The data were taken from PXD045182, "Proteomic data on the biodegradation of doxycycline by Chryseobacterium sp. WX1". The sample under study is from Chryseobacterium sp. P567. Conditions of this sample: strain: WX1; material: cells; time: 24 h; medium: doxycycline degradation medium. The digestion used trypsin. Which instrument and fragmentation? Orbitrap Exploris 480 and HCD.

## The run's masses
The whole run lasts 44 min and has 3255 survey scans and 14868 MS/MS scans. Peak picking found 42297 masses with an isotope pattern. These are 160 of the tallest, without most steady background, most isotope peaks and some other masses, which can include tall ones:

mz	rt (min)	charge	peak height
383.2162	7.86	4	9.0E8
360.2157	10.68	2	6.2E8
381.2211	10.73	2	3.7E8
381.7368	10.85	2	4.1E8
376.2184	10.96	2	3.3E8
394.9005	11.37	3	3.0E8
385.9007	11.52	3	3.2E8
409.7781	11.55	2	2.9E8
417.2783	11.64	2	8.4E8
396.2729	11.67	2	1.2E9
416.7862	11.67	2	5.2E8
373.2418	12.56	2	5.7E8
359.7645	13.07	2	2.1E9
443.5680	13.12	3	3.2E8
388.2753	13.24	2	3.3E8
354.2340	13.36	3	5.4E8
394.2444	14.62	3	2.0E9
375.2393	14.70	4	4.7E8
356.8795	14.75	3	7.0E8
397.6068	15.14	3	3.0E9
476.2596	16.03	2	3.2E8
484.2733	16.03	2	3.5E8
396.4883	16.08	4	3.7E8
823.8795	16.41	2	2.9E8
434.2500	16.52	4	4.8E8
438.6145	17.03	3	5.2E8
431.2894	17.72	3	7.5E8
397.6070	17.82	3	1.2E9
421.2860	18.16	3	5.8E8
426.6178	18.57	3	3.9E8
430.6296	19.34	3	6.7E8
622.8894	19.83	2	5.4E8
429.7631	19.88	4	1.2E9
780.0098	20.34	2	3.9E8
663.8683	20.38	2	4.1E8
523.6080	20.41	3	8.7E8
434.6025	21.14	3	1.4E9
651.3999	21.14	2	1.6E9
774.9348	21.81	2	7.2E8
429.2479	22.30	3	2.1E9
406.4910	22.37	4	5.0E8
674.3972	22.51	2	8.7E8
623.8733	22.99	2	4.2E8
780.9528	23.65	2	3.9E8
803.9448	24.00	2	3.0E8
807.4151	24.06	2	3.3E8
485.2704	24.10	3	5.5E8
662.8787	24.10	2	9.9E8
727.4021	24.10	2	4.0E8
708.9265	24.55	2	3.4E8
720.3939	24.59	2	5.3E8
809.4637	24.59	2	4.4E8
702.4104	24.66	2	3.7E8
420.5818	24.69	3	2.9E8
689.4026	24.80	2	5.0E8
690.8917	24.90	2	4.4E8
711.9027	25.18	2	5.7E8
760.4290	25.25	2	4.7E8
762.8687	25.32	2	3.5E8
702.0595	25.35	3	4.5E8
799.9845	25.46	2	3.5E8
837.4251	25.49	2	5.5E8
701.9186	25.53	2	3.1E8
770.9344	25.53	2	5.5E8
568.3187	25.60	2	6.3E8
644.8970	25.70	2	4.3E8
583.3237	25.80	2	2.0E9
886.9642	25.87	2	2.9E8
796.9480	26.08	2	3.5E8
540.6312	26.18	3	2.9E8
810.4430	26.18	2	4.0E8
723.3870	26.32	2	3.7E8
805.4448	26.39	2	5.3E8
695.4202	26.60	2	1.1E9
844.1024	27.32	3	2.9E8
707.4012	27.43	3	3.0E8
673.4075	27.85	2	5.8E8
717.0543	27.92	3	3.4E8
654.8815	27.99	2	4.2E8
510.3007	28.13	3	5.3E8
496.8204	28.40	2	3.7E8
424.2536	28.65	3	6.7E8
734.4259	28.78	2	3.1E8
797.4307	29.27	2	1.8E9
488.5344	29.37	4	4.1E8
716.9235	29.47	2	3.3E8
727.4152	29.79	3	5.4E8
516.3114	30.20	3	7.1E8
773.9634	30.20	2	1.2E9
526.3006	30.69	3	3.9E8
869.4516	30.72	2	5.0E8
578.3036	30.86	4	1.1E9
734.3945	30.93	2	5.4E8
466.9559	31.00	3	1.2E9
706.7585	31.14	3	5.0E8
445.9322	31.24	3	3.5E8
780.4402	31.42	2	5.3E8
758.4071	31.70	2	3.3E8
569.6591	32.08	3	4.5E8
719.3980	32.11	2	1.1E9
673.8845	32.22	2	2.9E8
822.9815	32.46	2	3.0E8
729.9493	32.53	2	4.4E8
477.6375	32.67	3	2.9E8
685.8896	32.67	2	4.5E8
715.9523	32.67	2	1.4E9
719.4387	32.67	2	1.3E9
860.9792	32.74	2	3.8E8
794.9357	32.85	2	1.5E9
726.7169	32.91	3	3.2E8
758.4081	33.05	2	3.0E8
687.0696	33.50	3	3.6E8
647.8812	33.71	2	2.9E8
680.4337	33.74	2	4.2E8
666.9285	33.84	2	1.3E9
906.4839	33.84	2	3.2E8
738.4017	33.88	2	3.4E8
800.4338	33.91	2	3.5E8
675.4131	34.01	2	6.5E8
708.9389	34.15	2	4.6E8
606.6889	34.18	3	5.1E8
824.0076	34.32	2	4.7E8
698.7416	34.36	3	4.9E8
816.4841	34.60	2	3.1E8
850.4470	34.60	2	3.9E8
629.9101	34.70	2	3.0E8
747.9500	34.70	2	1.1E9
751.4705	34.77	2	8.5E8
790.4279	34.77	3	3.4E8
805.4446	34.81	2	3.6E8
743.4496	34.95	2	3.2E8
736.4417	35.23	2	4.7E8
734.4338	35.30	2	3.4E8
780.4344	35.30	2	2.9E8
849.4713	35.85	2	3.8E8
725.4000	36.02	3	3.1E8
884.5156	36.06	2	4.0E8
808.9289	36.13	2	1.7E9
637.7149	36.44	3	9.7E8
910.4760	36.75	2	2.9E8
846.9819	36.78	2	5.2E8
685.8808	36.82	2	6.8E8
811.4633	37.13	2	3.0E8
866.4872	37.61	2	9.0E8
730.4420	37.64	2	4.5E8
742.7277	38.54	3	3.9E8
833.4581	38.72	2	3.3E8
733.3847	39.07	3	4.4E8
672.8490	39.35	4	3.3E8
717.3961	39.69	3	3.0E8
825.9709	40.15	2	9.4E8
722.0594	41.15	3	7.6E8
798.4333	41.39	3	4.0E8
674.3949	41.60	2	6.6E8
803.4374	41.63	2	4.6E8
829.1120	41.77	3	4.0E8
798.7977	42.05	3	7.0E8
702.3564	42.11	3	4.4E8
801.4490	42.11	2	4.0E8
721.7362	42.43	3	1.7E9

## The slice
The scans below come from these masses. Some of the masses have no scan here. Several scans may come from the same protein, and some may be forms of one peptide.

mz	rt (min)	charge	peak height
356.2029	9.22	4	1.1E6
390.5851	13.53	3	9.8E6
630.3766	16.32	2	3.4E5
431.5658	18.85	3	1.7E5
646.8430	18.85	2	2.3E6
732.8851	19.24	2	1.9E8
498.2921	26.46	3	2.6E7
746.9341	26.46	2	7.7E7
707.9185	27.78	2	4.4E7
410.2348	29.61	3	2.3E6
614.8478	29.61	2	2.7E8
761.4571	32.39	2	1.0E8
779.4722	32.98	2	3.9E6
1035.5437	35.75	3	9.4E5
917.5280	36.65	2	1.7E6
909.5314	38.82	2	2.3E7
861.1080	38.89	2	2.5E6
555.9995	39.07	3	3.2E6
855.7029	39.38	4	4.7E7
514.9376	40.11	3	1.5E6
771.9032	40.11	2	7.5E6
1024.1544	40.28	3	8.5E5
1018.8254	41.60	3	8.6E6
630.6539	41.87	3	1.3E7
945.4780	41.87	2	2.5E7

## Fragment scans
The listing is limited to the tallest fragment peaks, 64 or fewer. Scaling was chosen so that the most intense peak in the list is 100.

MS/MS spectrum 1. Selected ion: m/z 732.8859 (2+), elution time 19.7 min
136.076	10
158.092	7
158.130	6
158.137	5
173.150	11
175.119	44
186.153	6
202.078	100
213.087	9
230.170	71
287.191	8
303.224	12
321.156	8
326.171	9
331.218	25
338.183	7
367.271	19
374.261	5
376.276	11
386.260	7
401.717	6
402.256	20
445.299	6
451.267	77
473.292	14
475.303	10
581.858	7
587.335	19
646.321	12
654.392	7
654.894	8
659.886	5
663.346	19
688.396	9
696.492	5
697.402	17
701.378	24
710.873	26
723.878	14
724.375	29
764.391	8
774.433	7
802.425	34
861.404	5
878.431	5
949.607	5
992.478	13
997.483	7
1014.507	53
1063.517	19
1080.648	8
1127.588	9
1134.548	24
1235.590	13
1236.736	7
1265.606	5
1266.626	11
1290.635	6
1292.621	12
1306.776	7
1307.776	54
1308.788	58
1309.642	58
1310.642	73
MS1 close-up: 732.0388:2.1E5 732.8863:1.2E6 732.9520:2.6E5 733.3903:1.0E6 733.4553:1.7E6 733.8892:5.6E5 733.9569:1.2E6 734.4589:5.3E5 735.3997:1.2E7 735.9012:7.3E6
Peptide: (tmt)-TAANNTPDLYR
Estimated confidence: very strong, 99%
Labelled peaks: imm. Y = 136.076, y1-NH3 = 158.092, y1 = 175.119, int(PD) = 213.087, whole tag = 230.170, a1 = 303.224, y2-NH3 = 321.156, int(PDL) = 326.171, b1 = 331.218, y2 = 338.183, a2 = 374.261, b2 = 402.256, a3 = 445.299, y3 = 451.267, b3 = 473.292, b4 = 587.335, y5-NH3 = 646.321, y5 = 663.346, b5 = 701.378, parent-H2O^2 = 723.878, parent-NH3^2 = 724.375, y6 = 764.391, a6 = 774.433, b6 = 802.425, y7-NH3 = 861.404, y7 = 878.431, y8 = 992.478, b8-NH3 = 997.483, b8 = 1014.507, y9 = 1063.517, b9 = 1127.588, y10 = 1134.548

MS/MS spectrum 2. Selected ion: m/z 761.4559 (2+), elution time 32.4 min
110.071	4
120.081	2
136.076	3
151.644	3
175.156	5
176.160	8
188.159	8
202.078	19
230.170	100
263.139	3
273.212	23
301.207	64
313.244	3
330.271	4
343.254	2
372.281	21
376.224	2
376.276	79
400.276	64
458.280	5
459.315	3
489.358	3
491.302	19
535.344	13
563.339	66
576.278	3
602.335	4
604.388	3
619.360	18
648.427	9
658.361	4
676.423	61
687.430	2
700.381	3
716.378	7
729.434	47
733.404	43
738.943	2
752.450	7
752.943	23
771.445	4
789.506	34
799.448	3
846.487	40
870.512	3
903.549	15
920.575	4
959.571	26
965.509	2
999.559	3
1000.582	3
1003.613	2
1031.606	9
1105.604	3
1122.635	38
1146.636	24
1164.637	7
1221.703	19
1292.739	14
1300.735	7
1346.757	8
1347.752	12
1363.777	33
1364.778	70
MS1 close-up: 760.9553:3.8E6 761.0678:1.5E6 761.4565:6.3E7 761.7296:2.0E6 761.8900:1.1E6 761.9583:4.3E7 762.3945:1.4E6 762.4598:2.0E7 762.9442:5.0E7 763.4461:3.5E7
Peptide: (tmt)-AVYLLNQDK(tmt)
Estimated confidence: very strong, 99%
Labelled peaks: imm. Y = 136.076, whole tag = 230.170, int(VY) = 263.139, a1 = 273.212, b1 = 301.207, a2 = 372.281, int(VYL) = 376.224, y1 = 376.276, b2 = 400.276, y2 = 491.302, a3 = 535.344, b3 = 563.339, y3-NH3 = 602.335, y3 = 619.360, a4 = 648.427, b4 = 676.423, y4-NH3 = 716.378, y4 = 733.404, parent-H2O^2 = 752.450, parent-NH3^2 = 752.943, b5 = 789.506, y5 = 846.487, b6 = 903.549, y6 = 959.571, a7 = 1003.613, b7 = 1031.606, y7-NH3 = 1105.604, y7 = 1122.635, b8 = 1146.636, y8 = 1221.703

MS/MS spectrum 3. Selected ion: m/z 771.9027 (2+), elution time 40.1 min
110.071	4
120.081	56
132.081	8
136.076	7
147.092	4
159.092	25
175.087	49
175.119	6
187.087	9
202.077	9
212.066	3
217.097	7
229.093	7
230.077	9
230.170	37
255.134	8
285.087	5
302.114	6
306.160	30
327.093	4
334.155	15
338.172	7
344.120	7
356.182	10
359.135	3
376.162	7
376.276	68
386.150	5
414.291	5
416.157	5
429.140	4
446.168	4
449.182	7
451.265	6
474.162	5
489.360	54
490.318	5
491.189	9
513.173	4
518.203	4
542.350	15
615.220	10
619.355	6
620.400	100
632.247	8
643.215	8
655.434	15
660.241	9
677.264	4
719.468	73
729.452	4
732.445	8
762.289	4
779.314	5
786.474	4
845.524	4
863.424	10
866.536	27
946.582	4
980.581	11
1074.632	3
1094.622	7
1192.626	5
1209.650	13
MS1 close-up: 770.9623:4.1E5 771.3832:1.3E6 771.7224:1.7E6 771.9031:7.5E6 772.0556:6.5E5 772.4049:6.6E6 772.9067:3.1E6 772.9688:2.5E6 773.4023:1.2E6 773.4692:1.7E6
Peptide: FWDNNFVMLK(tmt)
Estimated confidence: very strong, 99%
Labelled peaks: imm. F = 120.081, imm. W = 159.092, int(NN) = 229.093, int(DN) = 230.077, whole tag = 230.170, int(WD) = 302.114, a2 = 306.160, b2 = 334.155, int(DNN) = 344.120, int(NNF) = 376.162, y1 = 376.276, int(WDN) = 416.157, b3 = 449.182, y2 = 489.360, int(DNNF) = 491.189, y3 = 620.400, b5-NH3 = 660.241, b5 = 677.264, y4 = 719.468, y5 = 866.536, y6 = 980.581, y7 = 1094.622, y8-NH3 = 1192.626, y8 = 1209.650

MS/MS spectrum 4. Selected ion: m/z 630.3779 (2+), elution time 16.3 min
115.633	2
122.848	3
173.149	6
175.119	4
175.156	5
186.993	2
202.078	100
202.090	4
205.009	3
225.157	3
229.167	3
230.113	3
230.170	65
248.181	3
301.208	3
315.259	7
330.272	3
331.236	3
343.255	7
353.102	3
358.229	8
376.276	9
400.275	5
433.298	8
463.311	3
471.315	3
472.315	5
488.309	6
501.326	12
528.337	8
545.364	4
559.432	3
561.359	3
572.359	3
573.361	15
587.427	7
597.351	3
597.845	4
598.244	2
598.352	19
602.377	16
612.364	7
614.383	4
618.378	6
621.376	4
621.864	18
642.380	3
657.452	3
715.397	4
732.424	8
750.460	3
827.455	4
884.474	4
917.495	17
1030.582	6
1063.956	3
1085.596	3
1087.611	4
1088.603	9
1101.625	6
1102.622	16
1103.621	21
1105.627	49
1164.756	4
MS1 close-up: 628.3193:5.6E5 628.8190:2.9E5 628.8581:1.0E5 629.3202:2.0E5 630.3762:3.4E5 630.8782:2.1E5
Peptide: (tmt)-LGQNGQGK(tmt)
Estimated confidence: very strong, 99%
Labelled peaks: whole tag = 230.170, a1 = 315.259, b1 = 343.255, y1 = 376.276, b2 = 400.275, y2 = 433.298, b3 = 528.337, y3 = 561.359, a4 = 614.383, y4 = 618.378, parent-H2O^2 = 621.376, parent-NH3^2 = 621.864, b4 = 642.380, y5-NH3 = 715.397, y5 = 732.424, b6 = 827.455, b7 = 884.474, y7 = 917.495

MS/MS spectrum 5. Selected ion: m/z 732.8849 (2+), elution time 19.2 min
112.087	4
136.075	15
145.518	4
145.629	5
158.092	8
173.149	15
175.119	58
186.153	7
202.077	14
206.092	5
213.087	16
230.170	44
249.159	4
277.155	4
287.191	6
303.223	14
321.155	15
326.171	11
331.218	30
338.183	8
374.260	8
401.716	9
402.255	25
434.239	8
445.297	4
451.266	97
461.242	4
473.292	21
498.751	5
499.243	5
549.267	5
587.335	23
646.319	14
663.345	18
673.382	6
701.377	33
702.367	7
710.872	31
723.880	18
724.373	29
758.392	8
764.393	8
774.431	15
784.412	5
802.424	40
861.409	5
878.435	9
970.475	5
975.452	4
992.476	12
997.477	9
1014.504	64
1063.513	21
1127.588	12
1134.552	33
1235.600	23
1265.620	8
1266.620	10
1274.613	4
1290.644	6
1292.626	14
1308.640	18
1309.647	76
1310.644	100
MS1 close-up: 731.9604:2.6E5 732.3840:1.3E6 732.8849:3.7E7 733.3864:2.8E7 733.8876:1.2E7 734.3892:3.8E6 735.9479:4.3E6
The same precursor as scan 1. Recurring here: scan 1's y2, y3, y5, y6, y7, y8, y9 and y10.
Peptide: (tmt)-TAANNTPDLYR
Estimated confidence: very strong, 99%
Labelled peaks: imm. R-NH3 = 112.087, imm. Y = 136.075, y1-NH3 = 158.092, y1 = 175.119, int(PD) = 213.087, whole tag = 230.170, int(LY-CO) = 249.159, int(LY) = 277.155, a1 = 303.223, y2-NH3 = 321.155, int(PDL) = 326.171, b1 = 331.218, y2 = 338.183, a2 = 374.260, b2 = 402.255, y3-NH3 = 434.239, a3 = 445.297, y3 = 451.266, b3 = 473.292, y4-NH3 = 549.267, b4 = 587.335, y5-NH3 = 646.319, y5 = 663.345, a5 = 673.382, b5 = 701.377, parent-H2O^2 = 723.880, parent-NH3^2 = 724.373, y6 = 764.393, a6 = 774.431, b6-H2O = 784.412, b6 = 802.424, y7-NH3 = 861.409, y7 = 878.435, y8-NH3 = 975.452, y8 = 992.476, b8-NH3 = 997.477, b8 = 1014.504, y9 = 1063.513, b9 = 1127.588, y10 = 1134.552, b10 = 1290.644

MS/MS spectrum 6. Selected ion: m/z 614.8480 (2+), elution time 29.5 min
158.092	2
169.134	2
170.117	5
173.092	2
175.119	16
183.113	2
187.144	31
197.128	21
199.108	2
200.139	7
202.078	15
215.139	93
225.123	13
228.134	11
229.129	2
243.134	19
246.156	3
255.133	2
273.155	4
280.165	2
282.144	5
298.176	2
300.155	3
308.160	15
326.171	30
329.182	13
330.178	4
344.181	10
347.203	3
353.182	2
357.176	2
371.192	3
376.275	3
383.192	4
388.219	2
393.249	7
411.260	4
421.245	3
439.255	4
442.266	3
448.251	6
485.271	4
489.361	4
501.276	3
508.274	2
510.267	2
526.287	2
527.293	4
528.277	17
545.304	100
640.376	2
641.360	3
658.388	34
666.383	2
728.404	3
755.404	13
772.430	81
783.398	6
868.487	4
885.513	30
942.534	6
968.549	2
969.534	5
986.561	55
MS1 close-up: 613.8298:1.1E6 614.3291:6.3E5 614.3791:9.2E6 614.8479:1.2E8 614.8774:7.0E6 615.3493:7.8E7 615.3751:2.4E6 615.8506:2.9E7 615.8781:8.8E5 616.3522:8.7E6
Peptide: EITLNLPTTAR
Estimated confidence: very strong, 99%
Labelled peaks: y1-NH3 = 158.092, int(TA) = 173.092, y1 = 175.119, int(PT) = 199.108, int(LN-CO) = 200.139, a2 = 215.139, b2-H2O = 225.123, int(LN) = 228.134, y2-NH3 = 229.129, b2 = 243.134, y2 = 246.156, y5^2 = 273.155, int(PTT-H2O) = 282.144, int(PTT) = 300.155, b3-H2O = 326.171, int(TLN) = 329.182, y3-NH3 = 330.178, b3 = 344.181, y3 = 347.203, int(PTTA) = 371.192, b4-H2O = 439.255, int(ITLN) = 442.266, y4 = 448.251, y9-NH3^2 = 485.271, y5-H2O = 527.293, y5-NH3 = 528.277, y5 = 545.304, y6-H2O = 640.376, y6-NH3 = 641.360, y6 = 658.388, b6-H2O = 666.383, y7-NH3 = 755.404, y7 = 772.430, y8-NH3 = 868.487, y8 = 885.513, y9-H2O = 968.549, y9-NH3 = 969.534, y9 = 986.561

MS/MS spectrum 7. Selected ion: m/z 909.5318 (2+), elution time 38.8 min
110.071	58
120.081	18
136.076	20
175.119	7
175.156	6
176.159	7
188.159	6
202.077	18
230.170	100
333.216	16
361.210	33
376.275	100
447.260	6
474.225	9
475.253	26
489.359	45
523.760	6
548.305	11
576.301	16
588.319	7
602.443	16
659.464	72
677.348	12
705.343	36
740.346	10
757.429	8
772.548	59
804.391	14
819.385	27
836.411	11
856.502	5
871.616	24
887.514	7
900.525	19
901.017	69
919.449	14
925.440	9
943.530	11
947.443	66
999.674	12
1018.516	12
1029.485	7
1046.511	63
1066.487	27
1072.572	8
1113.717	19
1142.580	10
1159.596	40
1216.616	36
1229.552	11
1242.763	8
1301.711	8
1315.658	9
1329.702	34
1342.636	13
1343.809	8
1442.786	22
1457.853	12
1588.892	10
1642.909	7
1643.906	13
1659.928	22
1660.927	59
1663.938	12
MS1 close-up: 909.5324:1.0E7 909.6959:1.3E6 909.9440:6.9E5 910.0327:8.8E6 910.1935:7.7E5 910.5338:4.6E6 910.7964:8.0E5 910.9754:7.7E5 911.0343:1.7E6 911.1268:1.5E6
Peptide: (tmt)-MNTENQVLGLIK(tmt)
Estimated confidence: very strong, 99%
Labelled peaks: whole tag = 230.170, a1 = 333.216, b1 = 361.210, y1 = 376.275, a2 = 447.260, b2 = 475.253, y2 = 489.359, a3 = 548.305, b3 = 576.301, y3 = 602.443, y4 = 659.464, a4 = 677.348, b4 = 705.343, y5 = 772.548, b5 = 819.385, y6 = 871.616, parent-H2O^2 = 900.525, parent-NH3^2 = 901.017, a6 = 919.449, b6 = 947.443, y7 = 999.674, a7 = 1018.516, b7-NH3 = 1029.485, b7 = 1046.511, y8 = 1113.717, b8-NH3 = 1142.580, b8 = 1159.596, b9 = 1216.616, y9 = 1242.763, a10 = 1301.711, b10 = 1329.702, y10 = 1343.809, b11 = 1442.786, y11 = 1457.853

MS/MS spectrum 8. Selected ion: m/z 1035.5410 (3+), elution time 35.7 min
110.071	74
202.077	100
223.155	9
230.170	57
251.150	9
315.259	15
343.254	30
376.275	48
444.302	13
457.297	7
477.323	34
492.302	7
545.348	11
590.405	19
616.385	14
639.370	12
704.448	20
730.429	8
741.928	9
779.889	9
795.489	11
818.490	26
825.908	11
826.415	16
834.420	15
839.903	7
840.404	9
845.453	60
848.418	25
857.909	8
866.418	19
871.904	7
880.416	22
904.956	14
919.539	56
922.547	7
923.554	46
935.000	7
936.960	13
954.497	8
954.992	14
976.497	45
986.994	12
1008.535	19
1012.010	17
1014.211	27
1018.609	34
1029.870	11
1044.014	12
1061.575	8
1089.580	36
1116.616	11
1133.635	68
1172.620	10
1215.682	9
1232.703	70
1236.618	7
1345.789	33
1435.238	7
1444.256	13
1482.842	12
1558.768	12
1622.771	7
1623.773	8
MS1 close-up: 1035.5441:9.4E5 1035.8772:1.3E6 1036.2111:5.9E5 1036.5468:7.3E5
Peptide: (tmt)-LTTSNDMLMGSNQHLVDVTNNLTK(tmt)
Estimated confidence: very strong, 99%
Labelled peaks: imm. H = 110.071, int(HL-CO) = 223.155, whole tag = 230.170, int(HL) = 251.150, a1 = 315.259, b1 = 343.254, y1 = 376.275, b2 = 444.302, y2 = 477.323, b3 = 545.348, y3 = 590.405, y4 = 704.448, y11^2 = 741.928, y5 = 818.490, b14-NH3^2 = 871.904, b14^2 = 880.416, y6 = 919.539, y15^2 = 935.000, b15^2 = 936.960, y7 = 1018.609, parent-NH3^3 = 1029.870, b17^2 = 1044.014, y8-NH3 = 1116.616, y8 = 1133.635, y9-NH3 = 1215.682, y9 = 1232.703, b9 = 1236.618, y10 = 1345.789, y11 = 1482.842, b13 = 1622.771, b13 isotope = 1623.773

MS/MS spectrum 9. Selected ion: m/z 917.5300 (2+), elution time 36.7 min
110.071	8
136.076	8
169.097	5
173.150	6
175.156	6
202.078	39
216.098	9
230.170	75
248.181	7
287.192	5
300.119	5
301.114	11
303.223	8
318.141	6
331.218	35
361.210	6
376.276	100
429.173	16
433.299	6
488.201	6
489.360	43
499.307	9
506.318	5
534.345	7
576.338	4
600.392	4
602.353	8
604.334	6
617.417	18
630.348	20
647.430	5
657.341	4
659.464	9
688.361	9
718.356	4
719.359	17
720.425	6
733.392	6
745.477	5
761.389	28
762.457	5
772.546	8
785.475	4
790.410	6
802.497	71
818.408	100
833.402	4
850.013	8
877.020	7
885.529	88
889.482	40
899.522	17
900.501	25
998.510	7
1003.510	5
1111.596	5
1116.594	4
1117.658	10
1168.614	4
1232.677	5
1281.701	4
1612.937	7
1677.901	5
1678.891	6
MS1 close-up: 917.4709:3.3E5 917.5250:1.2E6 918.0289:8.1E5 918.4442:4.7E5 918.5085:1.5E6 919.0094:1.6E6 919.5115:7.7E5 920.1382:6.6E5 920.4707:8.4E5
Relative to scan 7, the neutral mass is about 16.00 Da heavier. Recurring here: that scan's y1, y2, y4 and y5.
Peptide: (tmt)-M(ox)NTENQVLGLIK(tmt)
Estimated confidence: strong, 90%
Labelled peaks: whole tag = 230.170, y1 = 376.276, y2 = 489.360, b4-CH4SO = 657.341, y4 = 659.464, y11-H2O^2 = 720.425, y5 = 772.546, parent-CH4SO^2 = 885.529, b7-CH4SO = 998.510, b8-CH4SO = 1111.596, b9-CH4SO = 1168.614, b10-CH4SO = 1281.701

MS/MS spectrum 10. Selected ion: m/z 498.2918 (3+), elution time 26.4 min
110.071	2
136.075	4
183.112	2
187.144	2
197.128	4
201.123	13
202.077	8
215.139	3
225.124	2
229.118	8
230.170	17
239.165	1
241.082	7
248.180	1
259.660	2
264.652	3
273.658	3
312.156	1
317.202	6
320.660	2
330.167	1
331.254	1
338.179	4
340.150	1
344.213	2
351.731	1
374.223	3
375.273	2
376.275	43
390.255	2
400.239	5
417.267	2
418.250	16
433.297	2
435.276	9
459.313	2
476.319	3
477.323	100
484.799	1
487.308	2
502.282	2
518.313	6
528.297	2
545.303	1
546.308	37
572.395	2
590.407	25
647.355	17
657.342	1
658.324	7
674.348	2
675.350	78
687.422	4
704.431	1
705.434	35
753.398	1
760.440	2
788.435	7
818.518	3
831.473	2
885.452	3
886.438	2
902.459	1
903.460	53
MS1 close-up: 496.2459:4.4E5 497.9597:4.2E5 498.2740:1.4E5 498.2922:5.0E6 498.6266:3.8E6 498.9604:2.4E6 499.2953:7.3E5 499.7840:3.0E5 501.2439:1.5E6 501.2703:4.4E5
Peptide: (tmt)-STQELDITK(tmt)
Estimated confidence: very strong, 99%
Labelled peaks: int(IT-CO) = 187.144, int(IT-H2O) = 197.128, int(LD-CO) = 201.123, int(IT) = 215.139, int(LD) = 229.118, whole tag = 230.170, y2^2 = 239.165, int(DIT-H2O) = 312.156, b1 = 317.202, int(DIT) = 330.167, y4-H2O^2 = 344.213, y1 = 376.275, a2 = 390.255, b2-H2O = 400.239, b2 = 418.250, y2-H2O = 459.313, y2 = 477.323, a3 = 518.313, b3-H2O = 528.297, b3 = 546.308, y3-H2O = 572.395, y3 = 590.407, a4 = 647.355, b4-H2O = 657.342, b4-NH3 = 658.324, b4 = 675.350, y4-H2O = 687.422, y4 = 705.434, a5 = 760.440, b5 = 788.435, y5 = 818.518, b6-H2O = 885.452, b6-NH3 = 886.438, b6 = 903.460

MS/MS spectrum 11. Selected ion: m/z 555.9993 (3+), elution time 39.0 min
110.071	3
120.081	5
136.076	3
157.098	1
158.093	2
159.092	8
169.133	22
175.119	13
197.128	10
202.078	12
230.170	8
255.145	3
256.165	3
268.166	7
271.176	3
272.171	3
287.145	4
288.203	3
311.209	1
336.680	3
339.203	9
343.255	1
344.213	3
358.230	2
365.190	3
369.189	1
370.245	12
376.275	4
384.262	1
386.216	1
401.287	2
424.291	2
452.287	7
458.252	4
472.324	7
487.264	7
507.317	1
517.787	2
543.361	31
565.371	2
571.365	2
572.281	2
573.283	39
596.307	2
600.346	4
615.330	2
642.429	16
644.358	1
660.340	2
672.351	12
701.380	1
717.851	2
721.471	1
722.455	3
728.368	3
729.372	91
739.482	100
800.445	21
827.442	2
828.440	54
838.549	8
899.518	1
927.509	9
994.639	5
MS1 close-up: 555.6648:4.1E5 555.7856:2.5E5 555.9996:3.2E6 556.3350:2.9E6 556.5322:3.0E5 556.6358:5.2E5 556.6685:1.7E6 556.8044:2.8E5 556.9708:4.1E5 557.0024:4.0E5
Peptide: (tmt)-NNDVGVVPVAALIR
Estimated confidence: weak, 50%
Other possibilities: (tmt)-NNDVGVVPVAALLR (weak, 50%)
Labelled peaks (top candidate): int(VG) = 157.098, y1-NH3 = 158.093, int(VP-CO) = 169.133, y1 = 175.119, int(VP) = 197.128, whole tag = 230.170, int(VGV) = 256.165, int(PVA) = 268.166, y2-NH3 = 271.176, y2 = 288.203, int(PVAA) = 339.203, b1 = 344.213, y7^2 = 370.245, y3-NH3 = 384.262, y3 = 401.287, int(PVAAL) = 452.287, b2 = 458.252, y4 = 472.324, y5 = 543.361, int(PVAALI) = 565.371, b3 = 573.283, y6 = 642.429, a4 = 644.358, b4 = 672.351, a5 = 701.380, y7-NH3 = 722.455, b5 = 729.372, y7 = 739.482, a6 = 800.445, b6 = 828.440, y8 = 838.549, a7 = 899.518, b7 = 927.509, y10 = 994.639

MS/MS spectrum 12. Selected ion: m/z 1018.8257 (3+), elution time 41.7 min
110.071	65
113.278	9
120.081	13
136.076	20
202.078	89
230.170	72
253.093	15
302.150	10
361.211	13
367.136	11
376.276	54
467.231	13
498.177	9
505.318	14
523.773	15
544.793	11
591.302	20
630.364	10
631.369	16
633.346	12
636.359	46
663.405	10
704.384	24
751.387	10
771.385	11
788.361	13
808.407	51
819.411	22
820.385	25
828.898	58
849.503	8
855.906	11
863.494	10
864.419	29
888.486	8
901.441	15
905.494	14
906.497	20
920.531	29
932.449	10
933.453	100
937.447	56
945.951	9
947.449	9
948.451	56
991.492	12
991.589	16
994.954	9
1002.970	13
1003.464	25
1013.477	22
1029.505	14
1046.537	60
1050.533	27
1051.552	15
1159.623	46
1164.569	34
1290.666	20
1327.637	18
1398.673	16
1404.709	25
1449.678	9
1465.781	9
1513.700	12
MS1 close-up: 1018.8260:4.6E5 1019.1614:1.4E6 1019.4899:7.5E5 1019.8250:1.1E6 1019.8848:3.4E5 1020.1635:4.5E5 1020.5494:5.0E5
Peptide: (tmt)-MTELNDLLMNHDAYNLEGDMEK(tmt)
Estimated confidence: very strong, 98%
Labelled peaks: imm. H = 110.071, imm. Y = 136.076, whole tag = 230.170, int(HD) = 253.093, b1 = 361.211, int(NHD) = 367.136, y1 = 376.276, int(MNHD) = 498.177, y2 = 505.318, b3 = 591.302, y3 = 636.359, b4 = 704.384, y4 = 751.387, b11^2 = 771.385, y5 = 808.407, b12-NH3^2 = 820.385, b12^2 = 828.898, b13-NH3^2 = 855.906, b13^2 = 864.419, b6 = 933.453, y6 = 937.447, b14^2 = 945.951, b15^2 = 1002.970, b15^2 isotope = 1003.464, b7-NH3 = 1029.505, b7 = 1046.537, y7 = 1050.533, b8 = 1159.623, y8 = 1164.569, b9 = 1290.666, y9 = 1327.637, y10 = 1398.673, b10 = 1404.709, y11 = 1513.700

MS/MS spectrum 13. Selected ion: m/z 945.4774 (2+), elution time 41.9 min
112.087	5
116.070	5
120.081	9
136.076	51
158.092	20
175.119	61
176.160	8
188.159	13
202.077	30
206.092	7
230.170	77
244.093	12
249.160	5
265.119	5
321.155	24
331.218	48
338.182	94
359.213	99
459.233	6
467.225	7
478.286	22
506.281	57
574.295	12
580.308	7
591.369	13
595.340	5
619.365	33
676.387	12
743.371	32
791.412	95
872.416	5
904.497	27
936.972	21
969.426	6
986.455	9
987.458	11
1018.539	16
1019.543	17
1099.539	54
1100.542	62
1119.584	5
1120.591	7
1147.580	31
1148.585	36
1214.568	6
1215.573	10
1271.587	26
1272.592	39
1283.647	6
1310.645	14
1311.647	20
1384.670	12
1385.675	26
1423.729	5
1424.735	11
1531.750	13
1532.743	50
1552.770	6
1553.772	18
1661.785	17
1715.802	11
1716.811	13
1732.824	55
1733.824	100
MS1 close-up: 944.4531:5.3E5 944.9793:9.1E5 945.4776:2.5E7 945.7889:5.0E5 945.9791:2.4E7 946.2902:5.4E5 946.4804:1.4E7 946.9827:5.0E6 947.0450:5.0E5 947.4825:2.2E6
Peptide: (tmt)-EFLGDINEYLEYR
Estimated confidence: very strong, 99%
Labelled peaks: imm. R-NH3 = 112.087, imm. F = 120.081, imm. Y = 136.076, y1-NH3 = 158.092, y1 = 175.119, whole tag = 230.170, int(NE) = 244.093, y2-NH3 = 321.155, a1 = 331.218, y2 = 338.182, b1 = 359.213, y3 = 467.225, a2 = 478.286, b2 = 506.281, y4 = 580.308, a3 = 591.369, b3 = 619.365, b4 = 676.387, y5 = 743.371, b5 = 791.412, y6 = 872.416, b6 = 904.497, parent-NH3^2 = 936.972, y7-NH3 = 969.426, y7 = 986.455, y7 isotope = 987.458, b7 = 1018.539, b7 isotope = 1019.543, y8 = 1099.539, y8 isotope = 1100.542, a8 = 1119.584, a8 isotope = 1120.591, b8 = 1147.580, b8 isotope = 1148.585, y9 = 1214.568, y10 = 1271.587, y10 isotope = 1272.592, b9 = 1310.645, b9 isotope = 1311.647, y11 = 1384.670, b10 = 1423.729, y12 = 1531.750, b11 = 1552.770

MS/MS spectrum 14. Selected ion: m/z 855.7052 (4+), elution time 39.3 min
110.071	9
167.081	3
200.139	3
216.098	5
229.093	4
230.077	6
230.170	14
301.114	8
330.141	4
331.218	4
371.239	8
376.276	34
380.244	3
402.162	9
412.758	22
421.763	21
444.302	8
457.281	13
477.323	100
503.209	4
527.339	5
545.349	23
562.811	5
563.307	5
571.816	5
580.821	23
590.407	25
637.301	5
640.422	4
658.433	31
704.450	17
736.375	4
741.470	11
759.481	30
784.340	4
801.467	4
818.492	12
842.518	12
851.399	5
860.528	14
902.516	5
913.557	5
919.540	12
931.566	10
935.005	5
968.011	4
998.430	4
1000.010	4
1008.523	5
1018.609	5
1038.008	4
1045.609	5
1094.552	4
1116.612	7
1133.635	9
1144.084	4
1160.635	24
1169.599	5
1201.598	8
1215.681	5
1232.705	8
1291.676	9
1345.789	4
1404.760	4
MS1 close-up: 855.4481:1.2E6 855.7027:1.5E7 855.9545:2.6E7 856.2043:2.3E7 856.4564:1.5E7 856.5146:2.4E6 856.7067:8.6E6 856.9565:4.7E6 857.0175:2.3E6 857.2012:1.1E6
Peptide: no confident match

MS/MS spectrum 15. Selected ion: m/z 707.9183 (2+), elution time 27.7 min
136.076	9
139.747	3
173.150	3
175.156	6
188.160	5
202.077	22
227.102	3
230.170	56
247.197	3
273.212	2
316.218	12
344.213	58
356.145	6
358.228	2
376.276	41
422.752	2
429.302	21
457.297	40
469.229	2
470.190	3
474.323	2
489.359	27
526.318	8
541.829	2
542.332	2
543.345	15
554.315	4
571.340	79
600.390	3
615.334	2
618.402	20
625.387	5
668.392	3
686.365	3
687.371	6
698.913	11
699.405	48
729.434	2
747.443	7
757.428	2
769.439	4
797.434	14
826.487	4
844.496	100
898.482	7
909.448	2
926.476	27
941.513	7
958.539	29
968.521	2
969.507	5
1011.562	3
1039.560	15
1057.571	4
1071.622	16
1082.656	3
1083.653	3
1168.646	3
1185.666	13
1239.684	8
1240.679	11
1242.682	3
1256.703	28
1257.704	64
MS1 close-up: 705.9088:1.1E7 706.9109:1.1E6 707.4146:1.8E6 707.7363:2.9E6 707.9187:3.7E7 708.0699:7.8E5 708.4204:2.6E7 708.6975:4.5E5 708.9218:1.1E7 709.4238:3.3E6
Peptide: (tmt)-NLNPEEIK(tmt)
Estimated confidence: very strong, 99%
Labelled peaks: int(PE) = 227.102, whole tag = 230.170, a1 = 316.218, b1 = 344.213, int(PEE) = 356.145, y1 = 376.276, y5^2 = 422.752, a2 = 429.302, b2 = 457.297, int(PEEI) = 469.229, int(NPEE) = 470.190, y2 = 489.359, a3 = 543.345, b3-NH3 = 554.315, b3 = 571.340, y3-H2O = 600.390, y3 = 618.402, b4 = 668.392, parent-H2O^2 = 698.913, parent-NH3^2 = 699.405, y4-H2O = 729.434, y4 = 747.443, a5 = 769.439, b5 = 797.434, y5-H2O = 826.487, y5 = 844.496, a6 = 898.482, b6-NH3 = 909.448, b6 = 926.476, y6-NH3 = 941.513, y6 = 958.539, a7 = 1011.562, b7 = 1039.560, y7 = 1071.622

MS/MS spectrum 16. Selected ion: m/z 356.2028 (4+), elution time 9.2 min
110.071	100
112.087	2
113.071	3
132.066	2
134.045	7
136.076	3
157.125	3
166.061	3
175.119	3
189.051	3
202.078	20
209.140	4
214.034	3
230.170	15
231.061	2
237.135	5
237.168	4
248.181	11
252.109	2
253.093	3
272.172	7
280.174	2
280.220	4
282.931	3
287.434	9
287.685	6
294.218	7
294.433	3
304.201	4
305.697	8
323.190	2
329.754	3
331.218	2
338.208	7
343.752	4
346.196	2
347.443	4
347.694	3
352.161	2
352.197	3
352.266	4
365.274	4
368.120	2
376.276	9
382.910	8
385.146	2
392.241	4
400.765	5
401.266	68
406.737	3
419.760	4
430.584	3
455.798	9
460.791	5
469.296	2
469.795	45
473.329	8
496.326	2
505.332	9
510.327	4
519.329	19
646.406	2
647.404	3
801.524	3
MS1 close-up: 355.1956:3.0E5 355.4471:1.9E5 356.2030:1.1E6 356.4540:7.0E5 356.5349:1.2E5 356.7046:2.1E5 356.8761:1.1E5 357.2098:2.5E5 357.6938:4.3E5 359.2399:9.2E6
Peptide: (tmt)-K(tmt)VDHVHND
Estimated confidence: very strong, 99%
Labelled peaks: imm. H = 110.071, y1 = 134.045, int(HV-CO) = 209.140, whole tag = 230.170, y2-NH3 = 231.061, int(HV) = 237.135, int(HN) = 252.109, int(DH) = 253.093, b1^2 = 294.218, b2^2 = 343.752, int(VDH) = 352.161, y3-NH3 = 368.120, y3 = 385.146, b6^3 = 392.241, b3^2 = 401.266, b4-H2O^2 = 460.791, b4^2 = 469.795, b5-H2O^2 = 510.327, b5^2 = 519.329, b3 = 801.524

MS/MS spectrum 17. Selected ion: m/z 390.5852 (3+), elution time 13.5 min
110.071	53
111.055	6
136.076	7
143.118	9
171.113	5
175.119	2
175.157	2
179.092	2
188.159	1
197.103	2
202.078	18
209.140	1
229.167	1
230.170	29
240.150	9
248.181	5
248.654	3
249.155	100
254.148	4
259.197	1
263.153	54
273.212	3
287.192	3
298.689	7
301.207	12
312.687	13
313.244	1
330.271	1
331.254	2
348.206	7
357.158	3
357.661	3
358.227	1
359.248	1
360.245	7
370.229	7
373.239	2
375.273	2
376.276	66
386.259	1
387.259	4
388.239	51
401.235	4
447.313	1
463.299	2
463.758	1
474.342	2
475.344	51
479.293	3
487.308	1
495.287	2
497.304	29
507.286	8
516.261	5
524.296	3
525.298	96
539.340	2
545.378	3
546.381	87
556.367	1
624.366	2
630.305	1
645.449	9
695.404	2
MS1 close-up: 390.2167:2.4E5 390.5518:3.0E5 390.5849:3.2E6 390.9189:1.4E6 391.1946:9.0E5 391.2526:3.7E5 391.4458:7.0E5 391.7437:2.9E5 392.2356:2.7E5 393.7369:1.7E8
Peptide: (tmt)-ASHVAVK(tmt)
Estimated confidence: very strong, 99%
Labelled peaks: imm. H = 110.071, int(VA-CO) = 143.118, int(VA) = 171.113, whole tag = 230.170, b3-H2O^2 = 254.148, b3^2 = 263.153, a1 = 273.212, b1 = 301.207, b4^2 = 312.687, b5^2 = 348.206, y1-NH3 = 359.248, a2 = 360.245, b2-H2O = 370.229, y1 = 376.276, b2 = 388.239, y2 = 475.344, a3 = 497.304, b3-H2O = 507.286, b3 = 525.298, y3 = 546.381, b4 = 624.366, y4 = 645.449, b5 = 695.404

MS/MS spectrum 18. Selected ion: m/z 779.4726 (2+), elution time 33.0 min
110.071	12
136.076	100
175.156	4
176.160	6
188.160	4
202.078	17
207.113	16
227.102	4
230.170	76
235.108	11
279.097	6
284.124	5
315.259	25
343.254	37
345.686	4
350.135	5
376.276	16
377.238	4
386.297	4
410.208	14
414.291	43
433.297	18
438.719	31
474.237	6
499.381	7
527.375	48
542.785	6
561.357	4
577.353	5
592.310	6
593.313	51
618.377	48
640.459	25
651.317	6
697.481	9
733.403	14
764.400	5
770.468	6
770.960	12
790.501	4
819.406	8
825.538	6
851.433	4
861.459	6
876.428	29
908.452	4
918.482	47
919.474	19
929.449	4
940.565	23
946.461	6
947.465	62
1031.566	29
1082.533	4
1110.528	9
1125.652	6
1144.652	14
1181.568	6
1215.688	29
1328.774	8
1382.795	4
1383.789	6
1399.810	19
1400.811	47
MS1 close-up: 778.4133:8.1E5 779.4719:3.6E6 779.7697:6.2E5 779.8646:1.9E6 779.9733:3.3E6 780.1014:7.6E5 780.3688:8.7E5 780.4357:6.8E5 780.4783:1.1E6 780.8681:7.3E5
Relative to scan 4, this peptide measures about 298.19 Da heavier. The peaks in common include scan 4's b1, y1, y2, y3 and y4. Moved by the same mass: scan 4's b4 to 940.565 (b7 here), b6 to 1125.652 (b9 here), y7 to 1215.688 (y10 here).
Peptide: (tmt)-IALLGQN(deam)GQGK(tmt)
Estimated confidence: very strong, 99%
Labelled peaks: whole tag = 230.170, a1 = 315.259, b1 = 343.254, y1 = 376.276, a2 = 386.297, b2 = 414.291, y2 = 433.297, a3 = 499.381, b3 = 527.375, y3 = 561.357, y4 = 618.377, b4 = 640.459, b5 = 697.481, y5 = 733.403, parent-H2O^2 = 770.468, parent-NH3^2 = 770.960, b6 = 825.538, y6 = 861.459, y7 = 918.482, b7 = 940.565, y8 = 1031.566, b9 = 1125.652, y9 = 1144.652, y10 = 1215.688

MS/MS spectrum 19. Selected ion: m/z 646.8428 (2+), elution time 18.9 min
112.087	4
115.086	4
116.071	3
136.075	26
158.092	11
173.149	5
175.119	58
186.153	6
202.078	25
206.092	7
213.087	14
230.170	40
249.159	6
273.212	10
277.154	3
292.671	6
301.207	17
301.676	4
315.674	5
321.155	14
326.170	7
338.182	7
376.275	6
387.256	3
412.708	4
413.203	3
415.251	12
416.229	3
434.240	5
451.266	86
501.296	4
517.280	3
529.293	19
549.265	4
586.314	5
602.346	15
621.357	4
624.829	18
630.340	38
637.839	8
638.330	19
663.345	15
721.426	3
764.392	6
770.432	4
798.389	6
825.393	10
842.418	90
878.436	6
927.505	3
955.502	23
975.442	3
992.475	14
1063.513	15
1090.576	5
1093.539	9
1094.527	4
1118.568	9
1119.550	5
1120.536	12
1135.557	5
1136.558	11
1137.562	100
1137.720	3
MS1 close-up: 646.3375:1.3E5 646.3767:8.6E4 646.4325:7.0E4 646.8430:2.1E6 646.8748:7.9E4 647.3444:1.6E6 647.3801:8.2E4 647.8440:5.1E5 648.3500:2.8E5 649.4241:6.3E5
Relative to scan 5, this peptide measures about 172.08 Da lighter. Shared peaks include that scan's y1, y2, y3, y5, y6, y7 and y8. Moved by the same mass: scan 5's b3 to 301.207 (b1 here), b4 to 415.251 (b2 here), b5 to 529.293 (b3 here), b6 to 630.340 (b4 here), b8 to 842.418 (b6 here).
Peptide: (tmt)-ANNTPDLYR
Estimated confidence: very strong, 99%
Labelled peaks: imm. R-NH3 = 112.087, imm. Y = 136.075, y1-NH3 = 158.092, y1 = 175.119, int(PD) = 213.087, whole tag = 230.170, int(LY-CO) = 249.159, a1 = 273.212, int(LY) = 277.154, b1 = 301.207, y2-NH3 = 321.155, int(PDL) = 326.170, y2 = 338.182, a2 = 387.256, b2 = 415.251, y3-NH3 = 434.240, y3 = 451.266, a3 = 501.296, b3 = 529.293, y4-NH3 = 549.265, a4 = 602.346, b4 = 630.340, parent-H2O^2 = 637.839, parent-NH3^2 = 638.330, y5 = 663.345, y6 = 764.392, b6-NH3 = 825.393, b6 = 842.418, y7 = 878.436, a7 = 927.505, b7 = 955.502, y8 = 992.475, a8 = 1090.576, b8 = 1118.568

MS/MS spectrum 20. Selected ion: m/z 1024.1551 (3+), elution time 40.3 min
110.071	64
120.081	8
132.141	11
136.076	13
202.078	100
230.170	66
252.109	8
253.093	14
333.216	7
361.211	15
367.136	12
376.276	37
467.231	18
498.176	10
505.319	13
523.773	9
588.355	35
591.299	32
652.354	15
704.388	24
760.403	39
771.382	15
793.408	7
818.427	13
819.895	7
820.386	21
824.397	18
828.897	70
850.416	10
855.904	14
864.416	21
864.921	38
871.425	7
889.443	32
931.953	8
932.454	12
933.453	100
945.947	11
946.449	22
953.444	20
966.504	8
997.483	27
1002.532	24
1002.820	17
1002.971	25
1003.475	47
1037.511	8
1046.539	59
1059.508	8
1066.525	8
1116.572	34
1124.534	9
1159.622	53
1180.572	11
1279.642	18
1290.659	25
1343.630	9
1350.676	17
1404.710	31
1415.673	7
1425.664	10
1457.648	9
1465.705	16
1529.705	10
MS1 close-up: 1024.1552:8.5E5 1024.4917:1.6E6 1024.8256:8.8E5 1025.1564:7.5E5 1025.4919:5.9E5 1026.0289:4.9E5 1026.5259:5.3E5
Against scan 12, the neutral mass is about 15.99 Da heavier. The peaks in common include scan 12's b10, b11^2, b12^2, b13^2, b14^2, b15^2, y1 and y2. Moved by the same mass: that scan's y3 to 652.354, y5 to 824.397, y6 to 953.444, y7 to 1066.525, y8 to 1180.572.
Peptide: (tmt)-MTELNDLLMNHDAYNLEGDM(ox)EK(tmt)
Estimated confidence: very strong, 99%
Labelled peaks: imm. H = 110.071, imm. Y = 136.076, whole tag = 230.170, int(NH) = 252.109, int(HD) = 253.093, a1 = 333.216, b1 = 361.211, int(NHD) = 367.136, y1 = 376.276, int(MNHD) = 498.176, y2 = 505.319, y3-CH4SO = 588.355, b3 = 591.299, y3 = 652.354, b4 = 704.388, y5-CH4SO = 760.403, b11^2 = 771.382, b5 = 818.427, b12-H2O^2 = 819.895, b12-NH3^2 = 820.386, y5 = 824.397, b12^2 = 828.897, b13-NH3^2 = 855.904, b13^2 = 864.416, b13^2 isotope = 864.921, y6-CH4SO = 889.443, b6 = 933.453, b14^2 = 945.947, b14^2 isotope = 946.449, y6 = 953.444, y7-CH4SO = 1002.532, parent-CH4SO^3 = 1002.820, b15^2 = 1002.971, b15^2 isotope = 1003.475, b7 = 1046.539, b16^2 = 1059.508, y7 = 1066.525, y8-CH4SO = 1116.572, b8 = 1159.622, y8 = 1180.572, y9-CH4SO = 1279.642, b9 = 1290.659, y9 = 1343.630, y10-CH4SO = 1350.676, b10 = 1404.710, y11-CH4SO = 1465.705, y11 = 1529.705

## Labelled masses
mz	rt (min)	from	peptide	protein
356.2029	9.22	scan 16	(tmt)-K(tmt)VDHVHND	Copper-binding protein MbnP-like domain-containing protein (A0A411DNM6)
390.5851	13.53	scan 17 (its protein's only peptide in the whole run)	(tmt)-ASHVAVK(tmt)	histidine kinase (A0AAJ1R214) (rests on one peptide)
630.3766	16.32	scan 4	(tmt)-LGQNGQGK(tmt)	Probable ATP-binding protein YbiT (A0A4U8VNH4)
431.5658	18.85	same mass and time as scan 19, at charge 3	(tmt)-ANNTPDLYR	Copper-binding protein MbnP-like domain-containing protein (A0A411DNM6)
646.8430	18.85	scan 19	(tmt)-ANNTPDLYR	Copper-binding protein MbnP-like domain-containing protein (A0A411DNM6)
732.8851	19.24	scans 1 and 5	(tmt)-TAANNTPDLYR	Copper-binding protein MbnP-like domain-containing protein (A0A411DNM6)
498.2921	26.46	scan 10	(tmt)-STQELDITK(tmt)	TolC family protein (A0A411DII2)
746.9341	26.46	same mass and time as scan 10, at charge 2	(tmt)-STQELDITK(tmt)	TolC family protein (A0A411DII2)
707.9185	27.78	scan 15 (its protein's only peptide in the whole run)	(tmt)-NLNPEEIK(tmt)	Phosphate ABC transporter substrate-binding protein (A0A411DHZ2) (rests on one peptide)
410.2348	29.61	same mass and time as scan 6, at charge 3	EITLNLPTTAR	Copper-binding protein MbnP-like domain-containing protein (A0A411DNM6)
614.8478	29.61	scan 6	EITLNLPTTAR	Copper-binding protein MbnP-like domain-containing protein (A0A411DNM6)
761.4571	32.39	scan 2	(tmt)-AVYLLNQDK(tmt)	Acyl-CoA reductase (A0AAD0YQN5)
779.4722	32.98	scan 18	(tmt)-IALLGQN(deam)GQGK(tmt)	Probable ATP-binding protein YbiT (A0A4U8VNH4)
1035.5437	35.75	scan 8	(tmt)-LTTSNDMLMGSNQHLVDVTNNLTK(tmt)	Copper-binding protein MbnP-like domain-containing protein (A0A411DNM6)
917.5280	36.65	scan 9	(tmt)-M(ox)NTENQVLGLIK(tmt)	Acyl-CoA reductase (A0AAD0YQN5)
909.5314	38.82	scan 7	(tmt)-MNTENQVLGLIK(tmt)	Acyl-CoA reductase (A0AAD0YQN5)
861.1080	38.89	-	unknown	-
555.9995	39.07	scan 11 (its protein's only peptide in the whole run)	(tmt)-NNDVGVVPVAALIR (I or L uncertain)	Outer membrane protein beta-barrel domain-containing protein (A0AAD0YW30) (rests on one peptide)
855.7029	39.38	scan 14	unknown	-
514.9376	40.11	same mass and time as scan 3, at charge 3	FWDNNFVMLK(tmt)	Acyl-CoA reductase (A0AAD0YQN5)
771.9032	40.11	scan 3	FWDNNFVMLK(tmt)	Acyl-CoA reductase (A0AAD0YQN5)
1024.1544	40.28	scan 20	(tmt)-MTELNDLLMNHDAYNLEGDM(ox)EK(tmt)	Probable ATP-binding protein YbiT (A0A4U8VNH4)
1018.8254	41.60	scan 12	(tmt)-MTELNDLLMNHDAYNLEGDMEK(tmt)	Probable ATP-binding protein YbiT (A0A4U8VNH4)
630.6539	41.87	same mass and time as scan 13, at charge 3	(tmt)-EFLGDINEYLEYR	Probable ATP-binding protein YbiT (A0A4U8VNH4)
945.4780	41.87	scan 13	(tmt)-EFLGDINEYLEYR	Probable ATP-binding protein YbiT (A0A4U8VNH4)

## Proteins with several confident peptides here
- Scans 1, 5, 6, 8, 16 and 19: 5 peptides of Copper-binding protein MbnP-like domain-containing protein (EU348_12590, A0A411DNM6, Chryseobacterium indologenes). These scans cover residues 195-216, 243-266 and 269-276 of its 276 residues.
- Scans 2, 3, 7 and 9: 3 peptides of Acyl-CoA reductase (EG352_01625, A0AAD0YQN5, Chryseobacterium indologenes). These scans cover residues 1-12 and 252-270 of its 344 residues.
- Scans 4, 12, 13, 18 and 20: 4 peptides of Probable ATP-binding protein YbiT (EG352_10890, A0A4U8VNH4, Chryseobacterium indologenes). These scans cover residues 124-145, 356-366 and 522-534 of its 643 residues.